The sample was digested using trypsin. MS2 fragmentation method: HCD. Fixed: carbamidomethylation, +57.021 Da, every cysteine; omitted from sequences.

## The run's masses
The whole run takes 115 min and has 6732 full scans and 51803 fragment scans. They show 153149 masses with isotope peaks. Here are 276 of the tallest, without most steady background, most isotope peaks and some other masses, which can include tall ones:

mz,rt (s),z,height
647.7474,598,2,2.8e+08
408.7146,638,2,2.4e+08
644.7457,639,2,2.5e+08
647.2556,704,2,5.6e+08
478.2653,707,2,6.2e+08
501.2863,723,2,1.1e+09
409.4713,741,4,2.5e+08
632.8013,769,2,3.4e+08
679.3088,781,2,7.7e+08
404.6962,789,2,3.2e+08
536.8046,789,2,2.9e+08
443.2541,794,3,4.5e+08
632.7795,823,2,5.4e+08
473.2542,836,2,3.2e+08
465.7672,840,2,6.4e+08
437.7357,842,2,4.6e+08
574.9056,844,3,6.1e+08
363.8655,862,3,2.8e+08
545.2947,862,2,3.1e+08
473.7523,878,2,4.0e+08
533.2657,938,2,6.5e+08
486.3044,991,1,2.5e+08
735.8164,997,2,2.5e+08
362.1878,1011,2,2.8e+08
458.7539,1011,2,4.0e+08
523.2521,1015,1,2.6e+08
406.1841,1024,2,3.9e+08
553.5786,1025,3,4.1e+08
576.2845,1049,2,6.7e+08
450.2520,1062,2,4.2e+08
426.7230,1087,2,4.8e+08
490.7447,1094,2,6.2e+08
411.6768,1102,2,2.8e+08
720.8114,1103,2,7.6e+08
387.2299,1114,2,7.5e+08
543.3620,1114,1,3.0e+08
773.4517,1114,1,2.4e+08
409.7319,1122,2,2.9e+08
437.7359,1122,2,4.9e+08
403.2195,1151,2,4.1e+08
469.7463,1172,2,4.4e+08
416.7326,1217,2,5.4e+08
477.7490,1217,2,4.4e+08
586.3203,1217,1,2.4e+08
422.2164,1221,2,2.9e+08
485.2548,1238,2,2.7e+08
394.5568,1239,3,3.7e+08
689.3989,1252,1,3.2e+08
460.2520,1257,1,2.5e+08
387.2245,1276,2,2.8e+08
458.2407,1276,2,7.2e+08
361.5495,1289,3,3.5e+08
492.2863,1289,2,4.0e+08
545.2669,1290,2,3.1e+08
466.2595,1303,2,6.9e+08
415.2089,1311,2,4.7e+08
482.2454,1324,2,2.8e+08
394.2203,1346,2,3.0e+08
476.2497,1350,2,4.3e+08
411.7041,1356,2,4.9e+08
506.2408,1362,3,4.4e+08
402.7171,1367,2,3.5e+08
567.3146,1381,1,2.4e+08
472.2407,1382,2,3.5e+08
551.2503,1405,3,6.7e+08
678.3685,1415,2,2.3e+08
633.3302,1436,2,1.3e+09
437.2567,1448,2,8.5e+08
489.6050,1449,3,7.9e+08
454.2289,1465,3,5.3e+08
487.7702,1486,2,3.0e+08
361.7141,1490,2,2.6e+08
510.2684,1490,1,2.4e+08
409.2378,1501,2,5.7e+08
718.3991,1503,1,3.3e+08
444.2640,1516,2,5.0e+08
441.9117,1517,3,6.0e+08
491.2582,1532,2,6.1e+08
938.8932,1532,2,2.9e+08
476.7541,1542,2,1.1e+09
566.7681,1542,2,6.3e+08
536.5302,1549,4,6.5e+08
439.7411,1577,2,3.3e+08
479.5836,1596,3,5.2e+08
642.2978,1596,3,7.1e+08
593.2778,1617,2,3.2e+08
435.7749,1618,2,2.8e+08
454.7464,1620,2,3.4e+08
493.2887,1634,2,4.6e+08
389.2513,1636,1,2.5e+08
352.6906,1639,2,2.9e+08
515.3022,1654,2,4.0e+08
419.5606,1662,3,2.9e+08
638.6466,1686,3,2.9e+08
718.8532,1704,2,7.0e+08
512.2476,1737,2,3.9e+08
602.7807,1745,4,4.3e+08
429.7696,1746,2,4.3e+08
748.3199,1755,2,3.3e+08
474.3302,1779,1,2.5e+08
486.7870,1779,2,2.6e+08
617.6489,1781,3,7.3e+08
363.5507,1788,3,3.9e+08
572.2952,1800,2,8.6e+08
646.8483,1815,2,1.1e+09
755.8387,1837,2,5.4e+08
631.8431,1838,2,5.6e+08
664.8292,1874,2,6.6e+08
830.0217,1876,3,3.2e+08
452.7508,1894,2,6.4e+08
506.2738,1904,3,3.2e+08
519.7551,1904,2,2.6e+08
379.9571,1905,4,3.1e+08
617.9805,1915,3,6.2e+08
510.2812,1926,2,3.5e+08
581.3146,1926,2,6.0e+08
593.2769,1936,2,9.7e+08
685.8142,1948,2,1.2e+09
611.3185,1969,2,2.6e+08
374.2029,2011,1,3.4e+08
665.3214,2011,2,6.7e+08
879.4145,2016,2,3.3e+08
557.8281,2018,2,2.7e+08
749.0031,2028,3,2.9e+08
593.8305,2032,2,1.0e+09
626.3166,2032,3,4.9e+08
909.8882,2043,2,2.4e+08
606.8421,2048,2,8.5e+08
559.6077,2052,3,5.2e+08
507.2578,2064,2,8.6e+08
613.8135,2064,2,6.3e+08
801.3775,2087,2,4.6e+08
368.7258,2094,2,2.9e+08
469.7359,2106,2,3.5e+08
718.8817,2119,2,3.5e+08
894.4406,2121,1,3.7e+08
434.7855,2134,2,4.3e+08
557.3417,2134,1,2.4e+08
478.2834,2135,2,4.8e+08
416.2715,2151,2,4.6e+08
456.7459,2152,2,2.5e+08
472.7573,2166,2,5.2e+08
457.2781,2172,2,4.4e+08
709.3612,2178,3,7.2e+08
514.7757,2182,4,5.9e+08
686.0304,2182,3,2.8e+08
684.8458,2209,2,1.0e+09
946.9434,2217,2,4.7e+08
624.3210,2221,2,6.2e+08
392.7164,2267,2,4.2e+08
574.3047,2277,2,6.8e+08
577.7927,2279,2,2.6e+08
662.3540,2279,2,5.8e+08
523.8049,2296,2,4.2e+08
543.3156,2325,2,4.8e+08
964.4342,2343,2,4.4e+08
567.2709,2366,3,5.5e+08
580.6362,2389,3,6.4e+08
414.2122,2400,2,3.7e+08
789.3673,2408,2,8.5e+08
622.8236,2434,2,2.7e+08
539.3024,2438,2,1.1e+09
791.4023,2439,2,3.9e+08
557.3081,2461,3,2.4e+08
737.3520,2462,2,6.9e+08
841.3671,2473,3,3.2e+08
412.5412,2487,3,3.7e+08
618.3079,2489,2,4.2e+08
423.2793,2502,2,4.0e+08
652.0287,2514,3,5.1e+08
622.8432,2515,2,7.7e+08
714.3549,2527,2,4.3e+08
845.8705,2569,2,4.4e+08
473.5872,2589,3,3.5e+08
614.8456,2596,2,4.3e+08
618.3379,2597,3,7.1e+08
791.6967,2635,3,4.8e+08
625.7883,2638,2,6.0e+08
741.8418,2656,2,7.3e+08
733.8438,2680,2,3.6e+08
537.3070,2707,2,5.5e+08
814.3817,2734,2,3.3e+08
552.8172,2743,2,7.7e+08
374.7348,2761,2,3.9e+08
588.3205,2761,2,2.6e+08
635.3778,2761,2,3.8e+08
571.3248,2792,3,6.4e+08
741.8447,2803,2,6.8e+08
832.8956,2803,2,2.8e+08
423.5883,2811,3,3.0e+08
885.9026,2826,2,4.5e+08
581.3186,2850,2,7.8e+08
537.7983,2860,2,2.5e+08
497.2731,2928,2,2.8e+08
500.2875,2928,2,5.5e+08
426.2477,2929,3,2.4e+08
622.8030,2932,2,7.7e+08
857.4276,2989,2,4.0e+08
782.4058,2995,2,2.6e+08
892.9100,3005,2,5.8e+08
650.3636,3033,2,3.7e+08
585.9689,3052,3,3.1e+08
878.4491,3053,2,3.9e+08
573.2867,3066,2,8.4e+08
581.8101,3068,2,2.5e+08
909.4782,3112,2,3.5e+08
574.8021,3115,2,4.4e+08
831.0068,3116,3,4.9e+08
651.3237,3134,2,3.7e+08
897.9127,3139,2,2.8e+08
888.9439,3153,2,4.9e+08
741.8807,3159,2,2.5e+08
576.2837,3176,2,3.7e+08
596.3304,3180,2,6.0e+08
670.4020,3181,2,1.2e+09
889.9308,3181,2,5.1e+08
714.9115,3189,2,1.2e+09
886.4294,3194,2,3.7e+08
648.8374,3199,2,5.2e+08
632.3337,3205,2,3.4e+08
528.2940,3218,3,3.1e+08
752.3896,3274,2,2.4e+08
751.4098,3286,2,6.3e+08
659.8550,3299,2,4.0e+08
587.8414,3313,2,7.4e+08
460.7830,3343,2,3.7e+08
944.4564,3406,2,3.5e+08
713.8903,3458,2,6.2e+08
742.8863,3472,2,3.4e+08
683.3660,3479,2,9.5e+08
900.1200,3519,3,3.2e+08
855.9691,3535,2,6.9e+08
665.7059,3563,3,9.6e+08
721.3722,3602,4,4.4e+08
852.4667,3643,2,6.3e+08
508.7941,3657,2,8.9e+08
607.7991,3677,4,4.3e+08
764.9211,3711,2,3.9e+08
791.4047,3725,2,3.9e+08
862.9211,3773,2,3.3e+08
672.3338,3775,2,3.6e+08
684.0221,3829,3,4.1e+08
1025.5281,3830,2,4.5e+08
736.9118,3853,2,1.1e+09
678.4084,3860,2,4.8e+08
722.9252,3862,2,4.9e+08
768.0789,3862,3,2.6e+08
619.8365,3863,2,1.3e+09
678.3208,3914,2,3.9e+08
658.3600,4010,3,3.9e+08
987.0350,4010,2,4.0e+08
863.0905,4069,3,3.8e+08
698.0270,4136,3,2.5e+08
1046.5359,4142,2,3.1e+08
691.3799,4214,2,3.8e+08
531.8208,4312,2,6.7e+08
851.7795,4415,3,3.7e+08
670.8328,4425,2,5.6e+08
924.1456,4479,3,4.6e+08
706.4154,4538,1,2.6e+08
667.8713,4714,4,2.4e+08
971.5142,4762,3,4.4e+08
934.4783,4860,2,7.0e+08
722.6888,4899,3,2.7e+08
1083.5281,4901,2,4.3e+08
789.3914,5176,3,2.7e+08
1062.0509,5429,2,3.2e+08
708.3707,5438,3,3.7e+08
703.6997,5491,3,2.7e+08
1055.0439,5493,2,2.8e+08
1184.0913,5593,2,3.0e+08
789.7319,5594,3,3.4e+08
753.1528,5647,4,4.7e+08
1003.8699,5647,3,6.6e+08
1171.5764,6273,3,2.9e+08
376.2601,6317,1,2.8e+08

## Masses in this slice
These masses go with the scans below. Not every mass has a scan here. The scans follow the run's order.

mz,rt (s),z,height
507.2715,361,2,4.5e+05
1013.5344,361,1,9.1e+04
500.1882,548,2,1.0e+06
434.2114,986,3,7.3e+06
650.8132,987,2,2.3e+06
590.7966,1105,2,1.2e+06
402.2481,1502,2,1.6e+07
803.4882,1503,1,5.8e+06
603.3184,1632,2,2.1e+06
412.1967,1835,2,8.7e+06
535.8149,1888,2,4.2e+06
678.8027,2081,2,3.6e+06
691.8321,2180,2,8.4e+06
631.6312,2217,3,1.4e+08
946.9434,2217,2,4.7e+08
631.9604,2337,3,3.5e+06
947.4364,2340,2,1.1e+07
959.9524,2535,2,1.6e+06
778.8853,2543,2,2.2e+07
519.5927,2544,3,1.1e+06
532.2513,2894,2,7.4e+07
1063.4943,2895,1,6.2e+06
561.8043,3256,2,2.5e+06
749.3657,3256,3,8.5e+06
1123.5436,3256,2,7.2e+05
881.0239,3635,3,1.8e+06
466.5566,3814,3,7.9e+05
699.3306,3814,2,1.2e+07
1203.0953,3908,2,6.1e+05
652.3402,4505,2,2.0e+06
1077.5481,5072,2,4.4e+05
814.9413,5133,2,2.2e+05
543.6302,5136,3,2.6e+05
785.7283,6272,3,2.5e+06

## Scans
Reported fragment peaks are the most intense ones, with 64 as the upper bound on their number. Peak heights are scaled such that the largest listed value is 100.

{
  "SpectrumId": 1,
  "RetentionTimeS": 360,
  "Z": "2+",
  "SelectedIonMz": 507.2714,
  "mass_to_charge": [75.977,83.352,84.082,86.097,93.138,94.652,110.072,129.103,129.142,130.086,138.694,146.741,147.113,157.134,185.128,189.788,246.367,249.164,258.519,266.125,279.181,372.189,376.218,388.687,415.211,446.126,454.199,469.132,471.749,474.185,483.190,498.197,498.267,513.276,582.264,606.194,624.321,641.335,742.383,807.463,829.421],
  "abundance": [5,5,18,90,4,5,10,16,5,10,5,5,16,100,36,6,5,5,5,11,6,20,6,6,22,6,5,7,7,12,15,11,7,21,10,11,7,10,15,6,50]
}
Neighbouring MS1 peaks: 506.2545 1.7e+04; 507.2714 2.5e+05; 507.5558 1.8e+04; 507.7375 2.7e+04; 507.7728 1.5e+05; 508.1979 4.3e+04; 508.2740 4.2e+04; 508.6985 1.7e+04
Possible sequences:
- ALSTQHQTK	confident, 99%
Marked peaks:
| m/z | ion |
|---|---|
| 147.113 | y1 |
| 376.218 | y3 |
| 513.276 | y4 |
| 641.335 | y5 |
| 742.383 | y6 |
| 829.421 | y7 |
| 415.211 | y7++ |
| 471.749 | y8++ |
| 185.128 | b2 |
| 129.103 | y1-H2O |
| 130.086 | y1-NH3 |
| 157.134 | a2 |
| 498.267 | parent-H2O++ |
| 266.125 | internal-QH |
| 84.082 | K-NH3 immonium |
| 86.097 | L/I immonium |
| 110.072 | H immonium |

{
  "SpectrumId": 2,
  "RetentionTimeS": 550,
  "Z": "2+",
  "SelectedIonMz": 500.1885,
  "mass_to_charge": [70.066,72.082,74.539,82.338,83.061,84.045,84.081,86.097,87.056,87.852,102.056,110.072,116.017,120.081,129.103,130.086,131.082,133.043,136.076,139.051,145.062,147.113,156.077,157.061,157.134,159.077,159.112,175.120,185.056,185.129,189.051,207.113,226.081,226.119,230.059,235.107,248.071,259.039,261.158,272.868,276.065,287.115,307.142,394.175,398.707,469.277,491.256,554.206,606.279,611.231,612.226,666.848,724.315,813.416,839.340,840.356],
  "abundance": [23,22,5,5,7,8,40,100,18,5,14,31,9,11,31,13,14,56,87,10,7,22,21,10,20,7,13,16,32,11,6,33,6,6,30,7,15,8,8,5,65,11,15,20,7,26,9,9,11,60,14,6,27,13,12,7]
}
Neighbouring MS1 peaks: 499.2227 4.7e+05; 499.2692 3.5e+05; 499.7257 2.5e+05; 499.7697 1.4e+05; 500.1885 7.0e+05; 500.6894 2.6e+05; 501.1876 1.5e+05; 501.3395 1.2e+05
Possible sequences:
- CDIGCSCK	confident, 99%
Marked peaks:
| m/z | ion |
|---|---|
| 147.113 | y1 |
| 307.142 | y2 |
| 394.175 | y3 |
| 554.206 | y4 |
| 611.231 | y5 |
| 724.315 | y6 |
| 839.340 | y7 |
| 276.065 | b2 |
| 129.103 | y1-H2O |
| 130.086 | y1-NH3 |
| 133.043 | a1 |
| 248.071 | a2 |
| 84.081 | K-NH3 immonium |
| 86.097 | L/I immonium |

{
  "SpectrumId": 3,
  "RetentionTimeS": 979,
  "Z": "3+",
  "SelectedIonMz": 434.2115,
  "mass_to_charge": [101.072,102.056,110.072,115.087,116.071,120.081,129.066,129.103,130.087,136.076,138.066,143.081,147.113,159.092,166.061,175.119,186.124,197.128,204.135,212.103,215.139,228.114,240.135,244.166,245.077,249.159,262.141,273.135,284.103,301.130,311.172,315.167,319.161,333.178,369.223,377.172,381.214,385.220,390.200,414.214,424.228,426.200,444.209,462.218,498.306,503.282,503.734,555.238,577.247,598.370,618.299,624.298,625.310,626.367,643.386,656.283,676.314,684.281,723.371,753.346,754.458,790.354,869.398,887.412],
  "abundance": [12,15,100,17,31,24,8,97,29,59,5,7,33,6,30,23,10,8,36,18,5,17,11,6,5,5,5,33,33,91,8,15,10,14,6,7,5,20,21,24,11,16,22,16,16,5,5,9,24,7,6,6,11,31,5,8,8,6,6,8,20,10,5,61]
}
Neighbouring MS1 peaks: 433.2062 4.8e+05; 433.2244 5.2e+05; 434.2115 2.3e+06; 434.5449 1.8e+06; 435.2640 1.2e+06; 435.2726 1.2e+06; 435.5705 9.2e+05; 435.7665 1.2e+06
Possible sequences:
- IYHPNVDEEGK	confident, 99%
Marked peaks:
| m/z | ion |
|---|---|
| 147.113 | y1 |
| 204.135 | y2 |
| 333.178 | y3 |
| 462.218 | y4 |
| 577.247 | y5 |
| 676.314 | y6 |
| 790.354 | y7 |
| 887.412 | y8 |
| 444.209 | y8++ |
| 414.214 | b3 |
| 625.310 | b5 |
| 129.103 | y1-H2O |
| 130.087 | y1-NH3 |
| 186.124 | y2-H2O |
| 315.167 | y3-H2O |
| 869.398 | y8-H2O |
| 503.734 | y9-H2O++ |
| 249.159 | a2 |
| 311.172 | internal-PNV |
| 426.200 | internal-PNVD |
| 555.238 | internal-PNVDE |
| 684.281 | internal-PNVDEE |
| 102.056 | E immonium |
| 110.072 | H immonium |
| 136.076 | Y immonium |

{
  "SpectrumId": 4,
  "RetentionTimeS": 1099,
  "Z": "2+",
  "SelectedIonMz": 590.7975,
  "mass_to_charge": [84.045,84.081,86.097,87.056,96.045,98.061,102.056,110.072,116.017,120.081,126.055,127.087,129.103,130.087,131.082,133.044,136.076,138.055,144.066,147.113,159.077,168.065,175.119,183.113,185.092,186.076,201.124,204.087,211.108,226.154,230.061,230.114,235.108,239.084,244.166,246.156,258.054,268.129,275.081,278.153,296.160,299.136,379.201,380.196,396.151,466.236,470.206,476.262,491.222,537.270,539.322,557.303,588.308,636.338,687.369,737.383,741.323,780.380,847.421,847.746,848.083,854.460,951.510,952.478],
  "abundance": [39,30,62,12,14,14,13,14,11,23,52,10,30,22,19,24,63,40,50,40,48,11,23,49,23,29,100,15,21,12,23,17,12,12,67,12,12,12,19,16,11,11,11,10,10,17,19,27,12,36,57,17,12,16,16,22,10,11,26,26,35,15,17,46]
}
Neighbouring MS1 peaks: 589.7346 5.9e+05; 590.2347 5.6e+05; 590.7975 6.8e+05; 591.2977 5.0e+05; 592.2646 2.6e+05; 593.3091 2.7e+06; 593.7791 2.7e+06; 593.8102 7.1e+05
Possible sequences:
- EVGGTTVASTMK	confident, 99%
Marked peaks:
| m/z | ion |
|---|---|
| 147.113 | y1 |
| 278.153 | y2 |
| 379.201 | y3 |
| 466.236 | y4 |
| 537.270 | y5 |
| 636.338 | y6 |
| 737.383 | y7 |
| 952.478 | y10 |
| 129.103 | y1-H2O |
| 130.087 | y1-NH3 |
| 211.108 | b2-H2O |
| 268.129 | b3-H2O |
| 102.056 | a1 |
| 201.124 | a2 |
| 84.045 | E-H2O immonium |
| 84.081 | K-NH3 immonium |

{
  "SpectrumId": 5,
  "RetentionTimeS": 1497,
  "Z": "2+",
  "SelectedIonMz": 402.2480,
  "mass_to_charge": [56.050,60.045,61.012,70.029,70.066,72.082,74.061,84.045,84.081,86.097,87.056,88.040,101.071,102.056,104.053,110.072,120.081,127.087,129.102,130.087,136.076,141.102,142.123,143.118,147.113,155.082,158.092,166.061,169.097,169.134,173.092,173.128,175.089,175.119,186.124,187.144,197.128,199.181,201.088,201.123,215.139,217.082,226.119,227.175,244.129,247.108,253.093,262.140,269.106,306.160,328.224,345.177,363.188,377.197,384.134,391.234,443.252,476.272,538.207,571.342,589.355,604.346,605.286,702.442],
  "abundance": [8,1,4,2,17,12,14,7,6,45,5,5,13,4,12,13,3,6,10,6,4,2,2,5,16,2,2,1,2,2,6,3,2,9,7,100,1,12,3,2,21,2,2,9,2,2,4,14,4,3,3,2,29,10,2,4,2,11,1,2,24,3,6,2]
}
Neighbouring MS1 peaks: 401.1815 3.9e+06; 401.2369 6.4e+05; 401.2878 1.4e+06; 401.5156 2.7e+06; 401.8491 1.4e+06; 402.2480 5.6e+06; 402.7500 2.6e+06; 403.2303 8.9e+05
Possible sequences:
- TLLITDK	confident, 99%
Marked peaks:
| m/z | ion |
|---|---|
| 147.113 | y1 |
| 262.140 | y2 |
| 363.188 | y3 |
| 476.272 | y4 |
| 589.355 | y5 |
| 702.442 | y6 |
| 215.139 | b2 |
| 328.224 | b3 |
| 129.102 | y1-H2O |
| 130.087 | y1-NH3 |
| 244.129 | y2-H2O |
| 345.177 | y3-H2O |
| 571.342 | y5-H2O |
| 197.128 | b2-H2O |
| 74.061 | a1 |
| 187.144 | a2 |
| 199.181 | internal-LL-CO |
| 217.082 | internal-TD |
| 227.175 | internal-LL |
| 443.252 | internal-LITD |
| 84.081 | K-NH3 immonium |
| 86.097 | L/I immonium |
| 88.040 | D immonium |

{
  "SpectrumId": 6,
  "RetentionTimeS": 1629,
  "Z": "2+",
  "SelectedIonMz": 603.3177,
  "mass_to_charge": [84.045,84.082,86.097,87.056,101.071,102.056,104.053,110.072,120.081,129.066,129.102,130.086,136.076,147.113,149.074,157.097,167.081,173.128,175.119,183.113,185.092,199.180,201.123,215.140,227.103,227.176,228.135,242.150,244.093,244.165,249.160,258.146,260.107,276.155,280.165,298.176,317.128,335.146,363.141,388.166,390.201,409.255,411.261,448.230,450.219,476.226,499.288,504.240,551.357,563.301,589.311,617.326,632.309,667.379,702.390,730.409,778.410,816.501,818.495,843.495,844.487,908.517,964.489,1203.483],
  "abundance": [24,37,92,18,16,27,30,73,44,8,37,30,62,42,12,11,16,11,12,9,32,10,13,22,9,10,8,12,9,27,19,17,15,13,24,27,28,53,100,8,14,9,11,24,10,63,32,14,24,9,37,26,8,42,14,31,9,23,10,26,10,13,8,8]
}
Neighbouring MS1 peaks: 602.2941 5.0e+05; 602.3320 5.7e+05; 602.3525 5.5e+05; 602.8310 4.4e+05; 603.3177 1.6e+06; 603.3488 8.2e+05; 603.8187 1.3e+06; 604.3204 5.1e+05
Possible sequences:
- AN(-nh3)GHLLLNNEK	likely, 70%
Marked peaks:
| m/z | ion |
|---|---|
| 147.113 | y1 |
| 276.155 | y2 |
| 390.201 | y3 |
| 504.240 | y4 |
| 617.326 | y5 |
| 730.409 | y6 |
| 843.495 | y7 |
| 363.141 | b4 |
| 476.226 | b5 |
| 589.311 | b6 |
| 702.390 | b7 |
| 129.102 | y1-H2O |
| 130.086 | y1-NH3 |
| 258.146 | y2-H2O |
| 335.146 | a4 |
| 448.230 | a5 |
| 84.045 | E-H2O immonium |
| 84.082 | K-NH3 immonium |
| 86.097 | L/I immonium |
| 87.056 | N immonium |
| 102.056 | E immonium |
| 110.072 | H immonium |

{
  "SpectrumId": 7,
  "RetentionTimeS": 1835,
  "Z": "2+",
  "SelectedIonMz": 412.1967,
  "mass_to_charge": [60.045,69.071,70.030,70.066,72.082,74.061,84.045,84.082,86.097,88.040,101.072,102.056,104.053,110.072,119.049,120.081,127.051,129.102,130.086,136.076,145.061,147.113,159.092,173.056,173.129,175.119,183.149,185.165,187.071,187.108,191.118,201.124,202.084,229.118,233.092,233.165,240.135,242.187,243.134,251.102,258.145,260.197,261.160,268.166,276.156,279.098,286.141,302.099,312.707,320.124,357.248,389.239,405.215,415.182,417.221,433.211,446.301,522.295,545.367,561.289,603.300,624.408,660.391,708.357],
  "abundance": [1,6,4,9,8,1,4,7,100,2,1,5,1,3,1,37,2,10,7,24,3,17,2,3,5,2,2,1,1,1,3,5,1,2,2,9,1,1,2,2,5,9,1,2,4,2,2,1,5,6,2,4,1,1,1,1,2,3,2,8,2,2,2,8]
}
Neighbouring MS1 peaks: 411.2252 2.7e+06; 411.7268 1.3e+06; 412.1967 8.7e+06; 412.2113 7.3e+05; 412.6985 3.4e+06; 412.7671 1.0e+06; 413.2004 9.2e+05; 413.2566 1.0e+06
Possible sequences:
- DGFDLEK	confident, 99%
Marked peaks:
| m/z | ion |
|---|---|
| 147.113 | y1 |
| 276.156 | y2 |
| 389.239 | y3 |
| 708.357 | y6 |
| 173.056 | b2 |
| 320.124 | b3 |
| 129.102 | y1-H2O |
| 130.086 | y1-NH3 |
| 258.145 | y2-H2O |
| 88.040 | a1 |
| 145.061 | a2 |
| 201.124 | internal-DL-CO |
| 229.118 | internal-DL |
| 243.134 | internal-LE |
| 433.211 | internal-GFDL |
| 84.045 | E-H2O immonium |
| 84.082 | K-NH3 immonium |
| 86.097 | L/I immonium |
| 102.056 | E immonium |
| 120.081 | F immonium |

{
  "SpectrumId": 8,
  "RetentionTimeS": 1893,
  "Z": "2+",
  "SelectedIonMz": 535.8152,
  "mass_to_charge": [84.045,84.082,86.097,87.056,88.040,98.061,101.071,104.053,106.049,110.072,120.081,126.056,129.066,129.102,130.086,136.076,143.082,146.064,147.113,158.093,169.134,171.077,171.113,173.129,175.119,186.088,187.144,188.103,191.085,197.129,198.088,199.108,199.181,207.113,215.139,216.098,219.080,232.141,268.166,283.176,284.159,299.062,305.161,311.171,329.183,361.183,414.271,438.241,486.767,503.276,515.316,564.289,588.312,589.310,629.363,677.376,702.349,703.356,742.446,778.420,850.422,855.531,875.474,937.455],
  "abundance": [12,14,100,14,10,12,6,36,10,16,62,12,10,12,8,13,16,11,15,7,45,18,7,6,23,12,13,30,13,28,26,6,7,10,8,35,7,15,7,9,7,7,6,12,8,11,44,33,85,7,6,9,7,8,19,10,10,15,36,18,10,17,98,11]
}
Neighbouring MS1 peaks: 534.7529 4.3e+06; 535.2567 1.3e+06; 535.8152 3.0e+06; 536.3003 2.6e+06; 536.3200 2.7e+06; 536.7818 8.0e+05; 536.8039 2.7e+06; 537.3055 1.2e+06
Possible sequences:
- NTILNTPGIK	confident, 99%
Marked peaks:
| m/z | ion |
|---|---|
| 147.113 | y1 |
| 414.271 | y4 |
| 515.316 | y5 |
| 629.363 | y6 |
| 742.446 | y7 |
| 855.531 | y8 |
| 216.098 | b2 |
| 329.183 | b3 |
| 129.102 | y1-H2O |
| 130.086 | y1-NH3 |
| 198.088 | b2-H2O |
| 311.171 | b3-H2O |
| 87.056 | a1 |
| 188.103 | a2 |
| 268.166 | internal-PGI |
| 84.082 | K-NH3 immonium |
| 86.097 | L/I immonium |

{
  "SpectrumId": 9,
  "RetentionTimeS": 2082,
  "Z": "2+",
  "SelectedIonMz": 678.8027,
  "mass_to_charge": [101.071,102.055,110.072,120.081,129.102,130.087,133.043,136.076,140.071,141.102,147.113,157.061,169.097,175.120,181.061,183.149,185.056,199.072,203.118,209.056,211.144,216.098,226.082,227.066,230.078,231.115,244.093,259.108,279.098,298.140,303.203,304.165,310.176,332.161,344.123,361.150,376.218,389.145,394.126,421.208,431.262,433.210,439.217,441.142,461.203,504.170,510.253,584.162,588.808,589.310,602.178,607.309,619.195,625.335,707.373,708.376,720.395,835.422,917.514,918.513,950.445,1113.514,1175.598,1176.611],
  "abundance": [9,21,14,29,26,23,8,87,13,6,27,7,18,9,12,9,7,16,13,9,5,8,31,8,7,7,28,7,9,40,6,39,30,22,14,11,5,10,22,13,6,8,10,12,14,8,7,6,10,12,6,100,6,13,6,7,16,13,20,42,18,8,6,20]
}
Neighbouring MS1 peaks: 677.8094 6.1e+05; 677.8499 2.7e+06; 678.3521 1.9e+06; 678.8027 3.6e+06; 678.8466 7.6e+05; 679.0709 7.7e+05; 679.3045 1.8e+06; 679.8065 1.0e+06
Possible sequences:
- ENYDDIPAEYK	confident, 99%
Marked peaks:
| m/z | ion |
|---|---|
| 147.113 | y1 |
| 310.176 | y2 |
| 439.217 | y3 |
| 510.253 | y4 |
| 607.309 | y5 |
| 720.395 | y6 |
| 835.422 | y7 |
| 950.445 | y8 |
| 1113.514 | y9 |
| 244.093 | b2 |
| 129.102 | y1-H2O |
| 130.087 | y1-NH3 |
| 421.208 | y3-H2O |
| 226.082 | b2-H2O |
| 227.066 | b2-NH3 |
| 389.145 | b3-H2O |
| 504.170 | b4-H2O |
| 619.195 | b5-H2O |
| 102.055 | a1 |
| 216.098 | a2 |
| 141.102 | internal-PA-CO |
| 169.097 | internal-PA |
| 183.149 | internal-IP-CO |
| 211.144 | internal-IP |
| 279.098 | internal-YD |
| 298.140 | internal-PAE |
| 394.126 | internal-YDD |
| 461.203 | internal-PAEY |
| 136.076 | Y immonium |

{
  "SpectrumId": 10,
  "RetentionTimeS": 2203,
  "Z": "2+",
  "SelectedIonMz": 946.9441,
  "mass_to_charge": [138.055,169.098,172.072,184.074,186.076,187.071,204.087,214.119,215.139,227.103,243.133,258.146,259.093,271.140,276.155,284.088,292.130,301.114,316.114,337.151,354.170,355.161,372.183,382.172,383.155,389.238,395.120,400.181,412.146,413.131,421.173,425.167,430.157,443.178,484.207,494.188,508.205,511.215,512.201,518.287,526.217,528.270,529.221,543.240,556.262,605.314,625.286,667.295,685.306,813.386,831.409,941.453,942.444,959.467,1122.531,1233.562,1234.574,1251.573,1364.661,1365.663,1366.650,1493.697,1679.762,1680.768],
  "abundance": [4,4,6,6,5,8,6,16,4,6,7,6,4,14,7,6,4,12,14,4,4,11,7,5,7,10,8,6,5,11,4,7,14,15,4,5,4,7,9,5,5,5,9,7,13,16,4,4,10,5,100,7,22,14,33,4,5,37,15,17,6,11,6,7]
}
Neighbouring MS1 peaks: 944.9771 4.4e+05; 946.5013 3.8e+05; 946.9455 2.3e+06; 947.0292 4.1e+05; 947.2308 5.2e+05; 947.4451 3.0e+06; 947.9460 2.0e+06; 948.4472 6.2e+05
Possible sequences:
- VNGEEIEYQPESEIEK	confident, 99%
Marked peaks:
| m/z | ion |
|---|---|
| 276.155 | y2 |
| 389.238 | y3 |
| 518.287 | y4 |
| 605.314 | y5 |
| 831.409 | y7 |
| 959.467 | y8 |
| 1122.531 | y9 |
| 1251.573 | y10 |
| 1364.661 | y11 |
| 1493.697 | y12 |
| 1679.762 | y14 |
| 214.119 | b2 |
| 271.140 | b3 |
| 400.181 | b4 |
| 529.221 | b5 |
| 258.146 | y2-H2O |
| 941.453 | y8-H2O |
| 942.444 | y8-NH3 |
| 1233.562 | y10-H2O |
| 382.172 | b4-H2O |
| 383.155 | b4-NH3 |
| 511.215 | b5-H2O |
| 512.201 | b5-NH3 |
| 625.286 | b6-NH3 |
| 172.072 | internal-NG |
| 187.071 | internal-GE |
| 215.139 | internal-EI-CO |
| 227.103 | internal-PE |
| 243.133 | internal-EI |
| 259.093 | internal-EE |
| 292.130 | internal-YQ |
| 301.114 | internal-NGE |
| 316.114 | internal-GEE |
| 337.151 | internal-QPE-H2O |
| 355.161 | internal-QPE |
| 421.173 | internal-EYQ |
| 430.157 | internal-NGEE |
| 443.178 | internal-PESE |
| 556.262 | internal-PESEI |
| 685.306 | internal-PESEIE |
| 1234.574 | y10-H2O isotope |
| 1365.663 | y11 isotope |
| 1680.768 | y14 isotope |

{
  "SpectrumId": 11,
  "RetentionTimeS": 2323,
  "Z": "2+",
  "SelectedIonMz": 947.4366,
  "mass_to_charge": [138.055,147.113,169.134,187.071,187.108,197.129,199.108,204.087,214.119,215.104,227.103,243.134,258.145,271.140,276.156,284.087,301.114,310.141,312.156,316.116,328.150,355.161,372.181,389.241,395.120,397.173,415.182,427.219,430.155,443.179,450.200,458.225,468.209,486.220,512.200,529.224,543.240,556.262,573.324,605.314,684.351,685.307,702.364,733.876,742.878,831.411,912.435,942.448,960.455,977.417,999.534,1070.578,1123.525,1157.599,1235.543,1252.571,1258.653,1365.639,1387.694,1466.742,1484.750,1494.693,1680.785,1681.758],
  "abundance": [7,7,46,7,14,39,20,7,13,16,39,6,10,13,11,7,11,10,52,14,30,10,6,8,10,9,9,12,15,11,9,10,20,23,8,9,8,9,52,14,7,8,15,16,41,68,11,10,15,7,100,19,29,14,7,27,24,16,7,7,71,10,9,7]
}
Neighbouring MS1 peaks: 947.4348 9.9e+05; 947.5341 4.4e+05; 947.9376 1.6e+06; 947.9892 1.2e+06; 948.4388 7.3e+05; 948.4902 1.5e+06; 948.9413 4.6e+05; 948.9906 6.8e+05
Compared with scan 10, this peptide measures about 0.98 Da heavier. Shared peaks include that scan's b2, b3, b5, y2, y3, y5 and y7. Shifted by that mass: scan 10's y8 to 960.455, y9 to 1123.525, y10 to 1252.571, y11 to 1365.639, y12 to 1494.693.
Possible sequences:
- VNGEEIEYQ(deam)PESEIEK	confident, 99%
Marked peaks:
| m/z | ion |
|---|---|
| 147.113 | y1 |
| 276.156 | y2 |
| 389.241 | y3 |
| 605.314 | y5 |
| 831.411 | y7 |
| 960.455 | y8 |
| 1123.525 | y9 |
| 1252.571 | y10 |
| 1365.639 | y11 |
| 1494.693 | y12 |
| 214.119 | b2 |
| 271.140 | b3 |
| 529.224 | b5 |
| 258.145 | y2-H2O |
| 942.448 | y8-H2O |
| 1235.543 | y10-NH3 |
| 512.200 | b5-NH3 |
| 301.114 | internal-NGE |
| 316.116 | internal-GEE |
| 430.155 | internal-NGEE |
| 443.179 | internal-Q(deam)PES |
| 556.262 | internal-PESEI |
| 685.307 | internal-PESEIE |

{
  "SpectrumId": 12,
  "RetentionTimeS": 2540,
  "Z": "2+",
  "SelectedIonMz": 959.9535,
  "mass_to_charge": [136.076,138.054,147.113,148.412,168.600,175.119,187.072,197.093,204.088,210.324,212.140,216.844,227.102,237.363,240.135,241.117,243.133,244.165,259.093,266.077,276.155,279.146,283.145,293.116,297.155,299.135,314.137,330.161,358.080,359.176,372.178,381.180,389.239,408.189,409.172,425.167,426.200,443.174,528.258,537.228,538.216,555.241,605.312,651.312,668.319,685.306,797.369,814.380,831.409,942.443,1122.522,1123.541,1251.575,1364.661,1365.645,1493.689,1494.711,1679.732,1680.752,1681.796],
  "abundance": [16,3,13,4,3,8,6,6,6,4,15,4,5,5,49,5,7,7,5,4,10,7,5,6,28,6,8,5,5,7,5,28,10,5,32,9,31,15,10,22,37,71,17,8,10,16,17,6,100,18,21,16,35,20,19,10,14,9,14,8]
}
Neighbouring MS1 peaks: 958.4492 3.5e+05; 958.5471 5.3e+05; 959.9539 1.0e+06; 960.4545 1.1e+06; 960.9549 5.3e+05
Against scan 10, the neutral mass is about 26.02 Da heavier. The peaks in common include scan 10's y3, y5, y7, y9, y10, y11, y12 and y14. Shifted by that mass: that scan's b2 to 240.135, b3 to 297.155, b4 to 426.200, b5 to 555.241.
Possible sequences:
- (+26)-VNGEEIEYQPESEIEK	likely, 75%
Marked peaks:
| m/z | ion |
|---|---|
| 147.113 | y1 |
| 276.155 | y2 |
| 389.239 | y3 |
| 605.312 | y5 |
| 831.409 | y7 |
| 1122.522 | y9 |
| 1251.575 | y10 |
| 1364.661 | y11 |
| 1493.689 | y12 |
| 1679.732 | y14 |
| 240.135 | b2 |
| 297.155 | b3 |
| 426.200 | b4 |
| 555.241 | b5 |
| 668.319 | b6 |
| 797.369 | b7 |
| 814.380 | y7-NH3 |
| 942.443 | y8-NH3 |
| 279.146 | b3-H2O |
| 408.189 | b4-H2O |
| 409.172 | b4-NH3 |
| 537.228 | b5-H2O |
| 538.216 | b5-NH3 |
| 212.140 | a2 |
| 187.072 | internal-GE |
| 227.102 | internal-PE |
| 243.133 | internal-EI |
| 259.093 | internal-EE |
| 314.137 | internal-PES |
| 372.178 | internal-EEI |
| 443.174 | internal-PESE |
| 685.306 | internal-PESEIE |
| 136.076 | Y immonium |

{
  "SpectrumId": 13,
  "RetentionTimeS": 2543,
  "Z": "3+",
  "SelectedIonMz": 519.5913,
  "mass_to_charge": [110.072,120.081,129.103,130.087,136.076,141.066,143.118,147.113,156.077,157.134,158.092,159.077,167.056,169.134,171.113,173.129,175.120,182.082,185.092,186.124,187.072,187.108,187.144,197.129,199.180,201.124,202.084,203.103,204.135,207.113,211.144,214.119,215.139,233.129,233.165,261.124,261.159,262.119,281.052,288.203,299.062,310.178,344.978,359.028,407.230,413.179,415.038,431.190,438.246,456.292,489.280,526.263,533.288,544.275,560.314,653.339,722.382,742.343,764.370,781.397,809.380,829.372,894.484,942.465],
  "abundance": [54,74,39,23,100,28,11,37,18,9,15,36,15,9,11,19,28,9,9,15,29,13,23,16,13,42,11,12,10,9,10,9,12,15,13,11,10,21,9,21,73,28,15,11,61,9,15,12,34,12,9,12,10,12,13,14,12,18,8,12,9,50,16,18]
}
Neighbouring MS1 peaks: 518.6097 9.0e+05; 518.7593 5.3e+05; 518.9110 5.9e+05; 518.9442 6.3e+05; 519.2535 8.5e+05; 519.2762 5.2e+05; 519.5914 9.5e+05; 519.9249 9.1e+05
Possible sequences:
- ASASNLAISGYDPYK	confident, 99%
Marked peaks:
| m/z | ion |
|---|---|
| 147.113 | y1 |
| 310.178 | y2 |
| 407.230 | y3 |
| 742.343 | y6 |
| 829.372 | y7 |
| 942.465 | y8 |
| 159.077 | b2 |
| 431.190 | b5 |
| 544.275 | b6 |
| 129.103 | y1-H2O |
| 130.087 | y1-NH3 |
| 141.066 | b2-H2O |
| 413.179 | b5-H2O |
| 526.263 | b6-H2O |
| 136.076 | Y immonium |

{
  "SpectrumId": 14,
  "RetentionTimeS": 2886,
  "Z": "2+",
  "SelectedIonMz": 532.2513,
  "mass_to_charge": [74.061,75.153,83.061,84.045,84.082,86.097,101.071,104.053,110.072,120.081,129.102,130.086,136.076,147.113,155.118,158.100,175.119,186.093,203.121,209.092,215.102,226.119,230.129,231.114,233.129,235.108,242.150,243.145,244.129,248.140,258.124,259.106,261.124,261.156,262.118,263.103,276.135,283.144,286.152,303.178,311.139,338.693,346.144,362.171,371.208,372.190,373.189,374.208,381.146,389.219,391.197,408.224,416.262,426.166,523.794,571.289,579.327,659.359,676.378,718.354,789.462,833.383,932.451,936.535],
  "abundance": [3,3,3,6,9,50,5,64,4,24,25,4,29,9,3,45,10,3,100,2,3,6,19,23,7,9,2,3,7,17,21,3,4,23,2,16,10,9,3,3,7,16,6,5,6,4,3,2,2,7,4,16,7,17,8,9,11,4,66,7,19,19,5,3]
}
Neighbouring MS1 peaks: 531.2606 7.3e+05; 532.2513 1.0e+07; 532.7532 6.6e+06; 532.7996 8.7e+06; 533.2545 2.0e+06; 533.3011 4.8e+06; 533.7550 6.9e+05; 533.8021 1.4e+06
Possible sequences:
- MVDFYFNK	confident, 99%
Marked peaks:
| m/z | ion |
|---|---|
| 147.113 | y1 |
| 261.156 | y2 |
| 408.224 | y3 |
| 571.289 | y4 |
| 718.354 | y5 |
| 833.383 | y6 |
| 932.451 | y7 |
| 231.114 | b2 |
| 346.144 | b3 |
| 129.102 | y1-H2O |
| 130.086 | y1-NH3 |
| 243.145 | y2-H2O |
| 244.129 | y2-NH3 |
| 391.197 | y3-NH3 |
| 203.121 | a2 |
| 215.102 | internal-VD |
| 235.108 | internal-DF-CO |
| 262.118 | internal-FN |
| 263.103 | internal-DF |
| 283.144 | internal-FY-CO |
| 311.139 | internal-FY |
| 362.171 | internal-VDF |
| 426.166 | internal-DFY |
| 84.082 | K-NH3 immonium |
| 104.053 | M immonium |
| 120.081 | F immonium |
| 136.076 | Y immonium |

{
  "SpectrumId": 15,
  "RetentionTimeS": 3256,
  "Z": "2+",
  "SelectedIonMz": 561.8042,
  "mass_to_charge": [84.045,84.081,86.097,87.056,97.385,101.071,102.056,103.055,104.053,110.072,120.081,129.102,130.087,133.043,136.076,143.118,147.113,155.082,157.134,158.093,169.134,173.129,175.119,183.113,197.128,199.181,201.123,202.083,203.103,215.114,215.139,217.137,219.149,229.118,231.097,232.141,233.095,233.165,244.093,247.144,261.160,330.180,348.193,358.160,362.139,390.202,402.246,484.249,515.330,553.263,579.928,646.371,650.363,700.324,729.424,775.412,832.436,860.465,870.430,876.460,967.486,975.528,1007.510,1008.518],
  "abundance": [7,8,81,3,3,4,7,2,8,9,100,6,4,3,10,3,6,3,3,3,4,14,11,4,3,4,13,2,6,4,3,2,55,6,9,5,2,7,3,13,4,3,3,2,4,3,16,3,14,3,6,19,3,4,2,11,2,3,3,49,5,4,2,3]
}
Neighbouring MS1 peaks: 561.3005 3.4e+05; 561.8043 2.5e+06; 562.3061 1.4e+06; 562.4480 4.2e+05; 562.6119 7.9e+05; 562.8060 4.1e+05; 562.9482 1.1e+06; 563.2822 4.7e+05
Possible sequences:
- FVTEMLGIGR	confident, 99%
Marked peaks:
| m/z | ion |
|---|---|
| 175.119 | y1 |
| 232.141 | y2 |
| 402.246 | y4 |
| 515.330 | y5 |
| 646.371 | y6 |
| 775.412 | y7 |
| 876.460 | y8 |
| 975.528 | y9 |
| 247.144 | b2 |
| 348.193 | b3 |
| 158.093 | y1-NH3 |
| 215.114 | y2-NH3 |
| 330.180 | b3-H2O |
| 219.149 | a2 |
| 173.129 | internal-VT-CO |
| 183.113 | internal-VT-H2O |
| 201.123 | internal-VT |
| 203.103 | internal-TE-CO |
| 231.097 | internal-TE |
| 362.139 | internal-TEM |
| 84.045 | E-H2O immonium |
| 86.097 | L/I immonium |
| 102.056 | E immonium |
| 104.053 | M immonium |
| 120.081 | F immonium |

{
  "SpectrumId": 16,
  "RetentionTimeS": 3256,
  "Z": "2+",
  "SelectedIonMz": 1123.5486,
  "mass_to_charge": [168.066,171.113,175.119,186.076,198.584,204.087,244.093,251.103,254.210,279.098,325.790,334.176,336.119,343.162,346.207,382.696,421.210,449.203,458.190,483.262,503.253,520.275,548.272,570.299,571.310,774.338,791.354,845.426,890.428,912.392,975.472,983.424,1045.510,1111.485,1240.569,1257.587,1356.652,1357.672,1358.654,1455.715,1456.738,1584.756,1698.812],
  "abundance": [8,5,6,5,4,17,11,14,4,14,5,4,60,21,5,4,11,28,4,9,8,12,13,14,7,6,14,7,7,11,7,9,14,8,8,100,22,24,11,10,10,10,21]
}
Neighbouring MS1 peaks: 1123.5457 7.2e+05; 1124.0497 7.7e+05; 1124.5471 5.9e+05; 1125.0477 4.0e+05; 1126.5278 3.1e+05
Possible sequences:
- DYGLVNEVVPDAEFQSHAQK	probable, 90%
Marked peaks:
| m/z | ion |
|---|---|
| 346.207 | y3 |
| 483.262 | y4 |
| 570.299 | y5 |
| 845.426 | y7 |
| 1045.510 | y9 |
| 1257.587 | y11 |
| 1356.652 | y12 |
| 1455.715 | y13 |
| 1584.756 | y14 |
| 1698.812 | y15 |
| 279.098 | b2 |
| 336.119 | b3 |
| 449.203 | b4 |
| 548.272 | b5 |
| 791.354 | b7 |
| 890.428 | b8 |
| 1240.569 | y11-NH3 |
| 774.338 | b7-NH3 |
| 251.103 | a2 |
| 421.210 | a4 |
| 520.275 | a5 |
| 171.113 | internal-GL |
| 244.093 | internal-NE |
| 334.176 | internal-YGL |
| 343.162 | internal-VNE |

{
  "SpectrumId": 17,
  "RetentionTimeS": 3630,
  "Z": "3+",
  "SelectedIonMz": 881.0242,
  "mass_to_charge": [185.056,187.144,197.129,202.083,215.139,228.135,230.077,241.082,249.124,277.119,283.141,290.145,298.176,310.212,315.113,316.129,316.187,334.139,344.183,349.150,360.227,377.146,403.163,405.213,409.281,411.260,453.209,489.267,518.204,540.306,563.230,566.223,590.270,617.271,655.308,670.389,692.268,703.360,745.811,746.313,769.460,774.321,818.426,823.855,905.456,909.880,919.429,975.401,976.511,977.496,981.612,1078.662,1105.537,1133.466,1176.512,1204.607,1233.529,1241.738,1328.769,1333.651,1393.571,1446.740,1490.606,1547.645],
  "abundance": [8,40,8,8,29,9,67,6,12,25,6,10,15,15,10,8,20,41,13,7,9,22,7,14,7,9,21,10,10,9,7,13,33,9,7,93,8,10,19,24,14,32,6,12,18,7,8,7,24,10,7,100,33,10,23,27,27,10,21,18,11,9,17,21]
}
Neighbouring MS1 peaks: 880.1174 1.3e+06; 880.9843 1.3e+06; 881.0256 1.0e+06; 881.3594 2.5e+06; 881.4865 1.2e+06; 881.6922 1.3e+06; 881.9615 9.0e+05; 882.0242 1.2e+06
Possible sequences:
- DNFWEMGDVGPCGPCSEIHYDR	confident, 99%
Marked peaks:
| m/z | ion |
|---|---|
| 290.145 | y2 |
| 453.209 | y3 |
| 590.270 | y4 |
| 919.429 | y7 |
| 1176.512 | y9 |
| 1233.529 | y10 |
| 617.271 | y10++ |
| 1393.571 | y11 |
| 1490.606 | y12 |
| 745.811 | y12++ |
| 1547.645 | y13 |
| 774.321 | y13++ |
| 823.855 | y14++ |
| 909.880 | y16++ |
| 975.401 | y17++ |
| 230.077 | b2 |
| 377.146 | b3 |
| 563.230 | b4 |
| 692.268 | b5 |
| 202.083 | a2 |
| 349.150 | a3 |
| 315.113 | internal-GPC |
| 403.163 | internal-MGDV |
| 746.313 | y12++ isotope |
Probable co-eluting peptide: TITLEVEASDTIENVK, 2+, precursor 881.46. Ions: b2 215.139, b3 316.187, y3 360.227, y4 489.267, y7 818.426, y8 905.456, y10 1105.537, y11 1204.607, y12 1333.651, y13 1446.740

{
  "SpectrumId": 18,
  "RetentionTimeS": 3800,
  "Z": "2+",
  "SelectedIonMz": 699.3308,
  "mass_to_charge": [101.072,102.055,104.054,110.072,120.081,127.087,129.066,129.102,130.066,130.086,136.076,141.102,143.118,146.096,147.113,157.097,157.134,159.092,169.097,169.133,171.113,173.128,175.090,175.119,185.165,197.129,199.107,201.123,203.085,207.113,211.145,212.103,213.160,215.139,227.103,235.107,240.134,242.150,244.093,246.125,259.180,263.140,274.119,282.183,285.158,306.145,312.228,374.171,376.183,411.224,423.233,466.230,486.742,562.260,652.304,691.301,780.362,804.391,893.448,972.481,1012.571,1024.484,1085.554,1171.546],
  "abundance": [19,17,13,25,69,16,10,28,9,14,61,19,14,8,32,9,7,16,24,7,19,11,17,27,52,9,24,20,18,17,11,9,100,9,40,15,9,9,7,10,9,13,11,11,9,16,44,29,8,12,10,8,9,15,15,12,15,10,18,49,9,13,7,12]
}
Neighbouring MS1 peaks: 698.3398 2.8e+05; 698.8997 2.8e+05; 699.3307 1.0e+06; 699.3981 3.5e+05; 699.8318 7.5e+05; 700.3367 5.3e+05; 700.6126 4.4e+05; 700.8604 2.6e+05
Possible sequences:
- PEFMIQGGDFTR	confident, 99%
Marked peaks:
| m/z | ion |
|---|---|
| 175.119 | y1 |
| 423.233 | y3 |
| 652.304 | y6 |
| 780.362 | y7 |
| 893.448 | y8 |
| 1024.484 | y9 |
| 1171.546 | y10 |
| 227.103 | b2 |
| 374.171 | b3 |
| 199.107 | a2 |
| 101.072 | Q immonium |
| 102.055 | E immonium |
| 104.054 | M immonium |
| 120.081 | F immonium |

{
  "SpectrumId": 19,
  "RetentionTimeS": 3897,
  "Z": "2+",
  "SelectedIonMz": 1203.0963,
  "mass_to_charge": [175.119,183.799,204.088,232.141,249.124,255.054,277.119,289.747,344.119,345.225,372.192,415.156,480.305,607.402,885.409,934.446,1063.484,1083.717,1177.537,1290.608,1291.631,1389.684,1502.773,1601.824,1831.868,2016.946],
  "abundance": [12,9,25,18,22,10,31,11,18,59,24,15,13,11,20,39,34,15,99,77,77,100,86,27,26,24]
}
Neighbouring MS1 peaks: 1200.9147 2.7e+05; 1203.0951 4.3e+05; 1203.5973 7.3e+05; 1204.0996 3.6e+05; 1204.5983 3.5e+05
Possible sequences:
- EFLANNDVIVINEGANTMDIGR	confident, 99%
Marked peaks:
| m/z | ion |
|---|---|
| 175.119 | y1 |
| 232.141 | y2 |
| 345.225 | y3 |
| 934.446 | y9 |
| 1063.484 | y10 |
| 1177.537 | y11 |
| 1290.608 | y12 |
| 1389.684 | y13 |
| 1502.773 | y14 |
| 1601.824 | y15 |
| 277.119 | b2 |
| 372.192 | b3-H2O |
| 885.409 | b8-H2O |
| 249.124 | a2 |
| 344.119 | internal-NND |
| 415.156 | internal-ANND |

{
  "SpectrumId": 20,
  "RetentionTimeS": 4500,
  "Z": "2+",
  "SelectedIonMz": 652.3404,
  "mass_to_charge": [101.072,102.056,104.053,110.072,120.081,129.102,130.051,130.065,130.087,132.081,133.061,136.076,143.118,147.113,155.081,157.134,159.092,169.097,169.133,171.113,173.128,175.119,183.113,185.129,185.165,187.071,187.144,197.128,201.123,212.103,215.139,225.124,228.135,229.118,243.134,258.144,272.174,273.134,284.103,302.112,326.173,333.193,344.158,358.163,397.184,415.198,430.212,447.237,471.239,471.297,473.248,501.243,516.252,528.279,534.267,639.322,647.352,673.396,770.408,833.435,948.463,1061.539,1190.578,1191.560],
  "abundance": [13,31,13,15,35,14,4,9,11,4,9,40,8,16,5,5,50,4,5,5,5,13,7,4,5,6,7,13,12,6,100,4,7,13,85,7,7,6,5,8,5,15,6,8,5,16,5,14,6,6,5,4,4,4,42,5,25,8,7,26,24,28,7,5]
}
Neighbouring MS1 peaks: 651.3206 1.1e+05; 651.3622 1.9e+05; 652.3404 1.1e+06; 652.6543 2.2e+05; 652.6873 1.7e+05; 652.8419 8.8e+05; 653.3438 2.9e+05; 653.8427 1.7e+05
Possible sequences:
- LELDWLSNWK	confident, 99%
Marked peaks:
| m/z | ion |
|---|---|
| 147.113 | y1 |
| 333.193 | y2 |
| 447.237 | y3 |
| 534.267 | y4 |
| 647.352 | y5 |
| 833.435 | y6 |
| 948.463 | y7 |
| 1061.539 | y8 |
| 1190.578 | y9 |
| 243.134 | b2 |
| 471.239 | b4 |
| 770.408 | b6 |
| 129.102 | y1-H2O |
| 130.087 | y1-NH3 |
| 430.212 | y3-NH3 |
| 516.252 | y4-H2O |
| 225.124 | b2-H2O |
| 639.322 | b5-H2O |
| 215.139 | a2 |
| 173.128 | internal-LS-CO |
| 183.113 | internal-LS-H2O |
| 201.123 | internal-LS |
| 229.118 | internal-LD |
| 302.112 | internal-DW |
| 358.163 | internal-ELD |
| 415.198 | internal-LDW |
| 501.243 | internal-WLSN |
| 528.279 | internal-LDWL |
| 102.056 | E immonium |
| 159.092 | W immonium |

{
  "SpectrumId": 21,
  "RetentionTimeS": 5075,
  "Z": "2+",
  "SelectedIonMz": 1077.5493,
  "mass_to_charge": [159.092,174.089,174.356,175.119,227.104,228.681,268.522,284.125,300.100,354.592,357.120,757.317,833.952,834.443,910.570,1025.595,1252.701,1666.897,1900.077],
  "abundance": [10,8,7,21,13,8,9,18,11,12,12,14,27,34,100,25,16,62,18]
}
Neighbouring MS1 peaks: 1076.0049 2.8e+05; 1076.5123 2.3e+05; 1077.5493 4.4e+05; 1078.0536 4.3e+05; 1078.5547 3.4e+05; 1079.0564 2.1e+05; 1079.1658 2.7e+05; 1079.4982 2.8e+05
Possible sequences:
- EMGGLPEGMNLDPELLAVLR	probable, 90%
Marked peaks:
| m/z | ion |
|---|---|
| 175.119 | y1 |
| 910.570 | y8 |
| 1025.595 | y9 |
| 1252.701 | y11 |
| 1666.897 | y15 |
| 833.952 | y15++ |
| 300.100 | b3-H2O |
| 357.120 | b4-H2O |
| 227.104 | internal-PE |
| 284.125 | internal-PEG |

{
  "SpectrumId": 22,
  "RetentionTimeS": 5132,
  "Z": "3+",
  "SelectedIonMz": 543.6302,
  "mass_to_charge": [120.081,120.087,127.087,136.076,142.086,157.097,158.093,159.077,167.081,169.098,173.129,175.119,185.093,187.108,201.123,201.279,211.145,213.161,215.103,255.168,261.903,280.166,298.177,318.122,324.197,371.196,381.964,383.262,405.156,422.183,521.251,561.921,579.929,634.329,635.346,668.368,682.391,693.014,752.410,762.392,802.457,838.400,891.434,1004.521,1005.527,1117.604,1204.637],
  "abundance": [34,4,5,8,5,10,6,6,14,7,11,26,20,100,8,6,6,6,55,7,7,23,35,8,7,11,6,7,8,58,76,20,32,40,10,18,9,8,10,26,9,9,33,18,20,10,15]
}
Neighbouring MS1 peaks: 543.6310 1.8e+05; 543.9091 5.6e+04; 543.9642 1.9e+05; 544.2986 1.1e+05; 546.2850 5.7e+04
Possible sequences:
- DVLPSILEQIVSCR	confident, 99%
Marked peaks:
| m/z | ion |
|---|---|
| 175.119 | y1 |
| 422.183 | y3 |
| 521.251 | y4 |
| 634.329 | y5 |
| 762.392 | y6 |
| 891.434 | y7 |
| 1004.521 | y8 |
| 1117.604 | y9 |
| 1204.637 | y10 |
| 215.103 | b2 |
| 158.093 | y1-NH3 |
| 318.122 | y2-NH3 |
| 405.156 | y3-NH3 |
| 187.108 | a2 |
| 157.097 | internal-PS-CO |
| 167.081 | internal-PS-H2O |
| 173.129 | internal-SI-CO |
| 185.093 | internal-PS |
| 201.123 | internal-SI |
| 211.145 | internal-LP |
| 213.161 | internal-VL |
| 280.166 | internal-LPS-H2O |
| 298.177 | internal-LPS |
| 371.196 | internal-LEQ |
| 1005.527 | y8 isotope |

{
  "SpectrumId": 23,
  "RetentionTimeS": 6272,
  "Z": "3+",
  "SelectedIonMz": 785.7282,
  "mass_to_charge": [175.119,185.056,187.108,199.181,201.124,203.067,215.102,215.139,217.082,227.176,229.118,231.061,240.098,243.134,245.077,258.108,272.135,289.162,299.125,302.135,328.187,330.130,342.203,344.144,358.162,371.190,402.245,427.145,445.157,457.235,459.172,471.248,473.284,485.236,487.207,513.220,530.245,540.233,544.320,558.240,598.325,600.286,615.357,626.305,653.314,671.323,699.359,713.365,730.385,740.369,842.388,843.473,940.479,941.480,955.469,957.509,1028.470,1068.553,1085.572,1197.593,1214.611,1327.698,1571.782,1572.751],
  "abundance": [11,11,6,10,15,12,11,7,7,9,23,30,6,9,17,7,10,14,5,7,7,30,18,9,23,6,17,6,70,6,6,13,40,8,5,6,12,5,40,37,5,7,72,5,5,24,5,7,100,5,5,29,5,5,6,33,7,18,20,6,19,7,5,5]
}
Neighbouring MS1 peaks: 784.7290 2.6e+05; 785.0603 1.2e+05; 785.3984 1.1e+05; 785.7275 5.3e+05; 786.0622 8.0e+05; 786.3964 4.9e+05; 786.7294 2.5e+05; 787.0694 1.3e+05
Possible sequences:
- DDVDILLDELEQNLDAAALNR	confident, 99%
Marked peaks:
| m/z | ion |
|---|---|
| 175.119 | y1 |
| 289.162 | y2 |
| 402.245 | y3 |
| 473.284 | y4 |
| 544.320 | y5 |
| 615.357 | y6 |
| 730.385 | y7 |
| 843.473 | y8 |
| 957.509 | y9 |
| 1085.572 | y10 |
| 1214.611 | y11 |
| 1327.698 | y12 |
| 231.061 | b2 |
| 330.130 | b3 |
| 445.157 | b4 |
| 558.240 | b5 |
| 671.323 | b6 |
| 1028.470 | b9 |
| 272.135 | y2-NH3 |
| 598.325 | y6-NH3 |
| 713.365 | y7-NH3 |
| 940.479 | y9-NH3 |
| 1068.553 | y10-NH3 |
| 1197.593 | y11-NH3 |
| 427.145 | b4-H2O |
| 540.233 | b5-H2O |
| 653.314 | b6-H2O |
| 203.067 | a2 |
| 302.135 | a3 |
| 530.245 | a5 |
| 187.108 | internal-DV-CO |
| 199.181 | internal-IL-CO |
| 201.124 | internal-DI-CO |
| 215.102 | internal-DV |
| 215.139 | internal-EL-CO |
| 217.082 | internal-DE-CO |
| 227.176 | internal-IL |
| 229.118 | internal-DI |
| 240.098 | internal-EQ-H2O |
| 243.134 | internal-EL |
| 245.077 | internal-DE |
| 258.108 | internal-EQ |
| 328.187 | internal-VDI |
| 342.203 | internal-DIL |
| 358.162 | internal-LDE |
| 371.190 | internal-LEQ |
| 471.248 | internal-LLDE |
| 485.236 | internal-LEQN |
| 487.207 | internal-DELE |
| 941.480 | y9-NH3 isotope |

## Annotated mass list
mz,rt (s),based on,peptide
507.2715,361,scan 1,ALSTQHQTK
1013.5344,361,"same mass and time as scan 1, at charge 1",ALSTQHQTK
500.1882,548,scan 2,CDIGCSCK
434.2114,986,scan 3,IYHPNVDEEGK
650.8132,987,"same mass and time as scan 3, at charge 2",IYHPNVDEEGK
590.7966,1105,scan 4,EVGGTTVASTMK
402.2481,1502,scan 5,TLLITDK
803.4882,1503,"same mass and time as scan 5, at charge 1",TLLITDK
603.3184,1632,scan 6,AN(-nh3)GHLLLNNEK (uncertain)
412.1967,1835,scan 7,DGFDLEK
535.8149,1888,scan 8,NTILNTPGIK
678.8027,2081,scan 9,ENYDDIPAEYK
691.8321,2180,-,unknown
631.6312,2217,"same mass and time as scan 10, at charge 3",VNGEEIEYQPESEIEK
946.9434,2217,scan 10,VNGEEIEYQPESEIEK
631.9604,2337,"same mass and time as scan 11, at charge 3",VNGEEIEYQ(deam)PESEIEK
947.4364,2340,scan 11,VNGEEIEYQ(deam)PESEIEK
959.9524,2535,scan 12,(+26)-VNGEEIEYQPESEIEK (uncertain)
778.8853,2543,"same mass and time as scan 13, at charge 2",ASASNLAISGYDPYK
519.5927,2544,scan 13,ASASNLAISGYDPYK
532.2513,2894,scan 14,MVDFYFNK
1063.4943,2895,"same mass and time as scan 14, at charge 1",MVDFYFNK
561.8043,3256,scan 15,FVTEMLGIGR
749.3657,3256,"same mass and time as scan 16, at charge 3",DYGLVNEVVPDAEFQSHAQK
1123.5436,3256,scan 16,DYGLVNEVVPDAEFQSHAQK
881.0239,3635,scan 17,DNFWEMGDVGPCGPCSEIHYDR
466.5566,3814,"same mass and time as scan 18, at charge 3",PEFMIQGGDFTR
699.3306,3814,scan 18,PEFMIQGGDFTR
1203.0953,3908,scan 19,EFLANNDVIVINEGANTMDIGR
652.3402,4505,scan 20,LELDWLSNWK
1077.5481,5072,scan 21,EMGGLPEGMNLDPELLAVLR
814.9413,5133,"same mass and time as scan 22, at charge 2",DVLPSILEQIVSCR
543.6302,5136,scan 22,DVLPSILEQIVSCR
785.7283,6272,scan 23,DDVDILLDELEQNLDAAALNR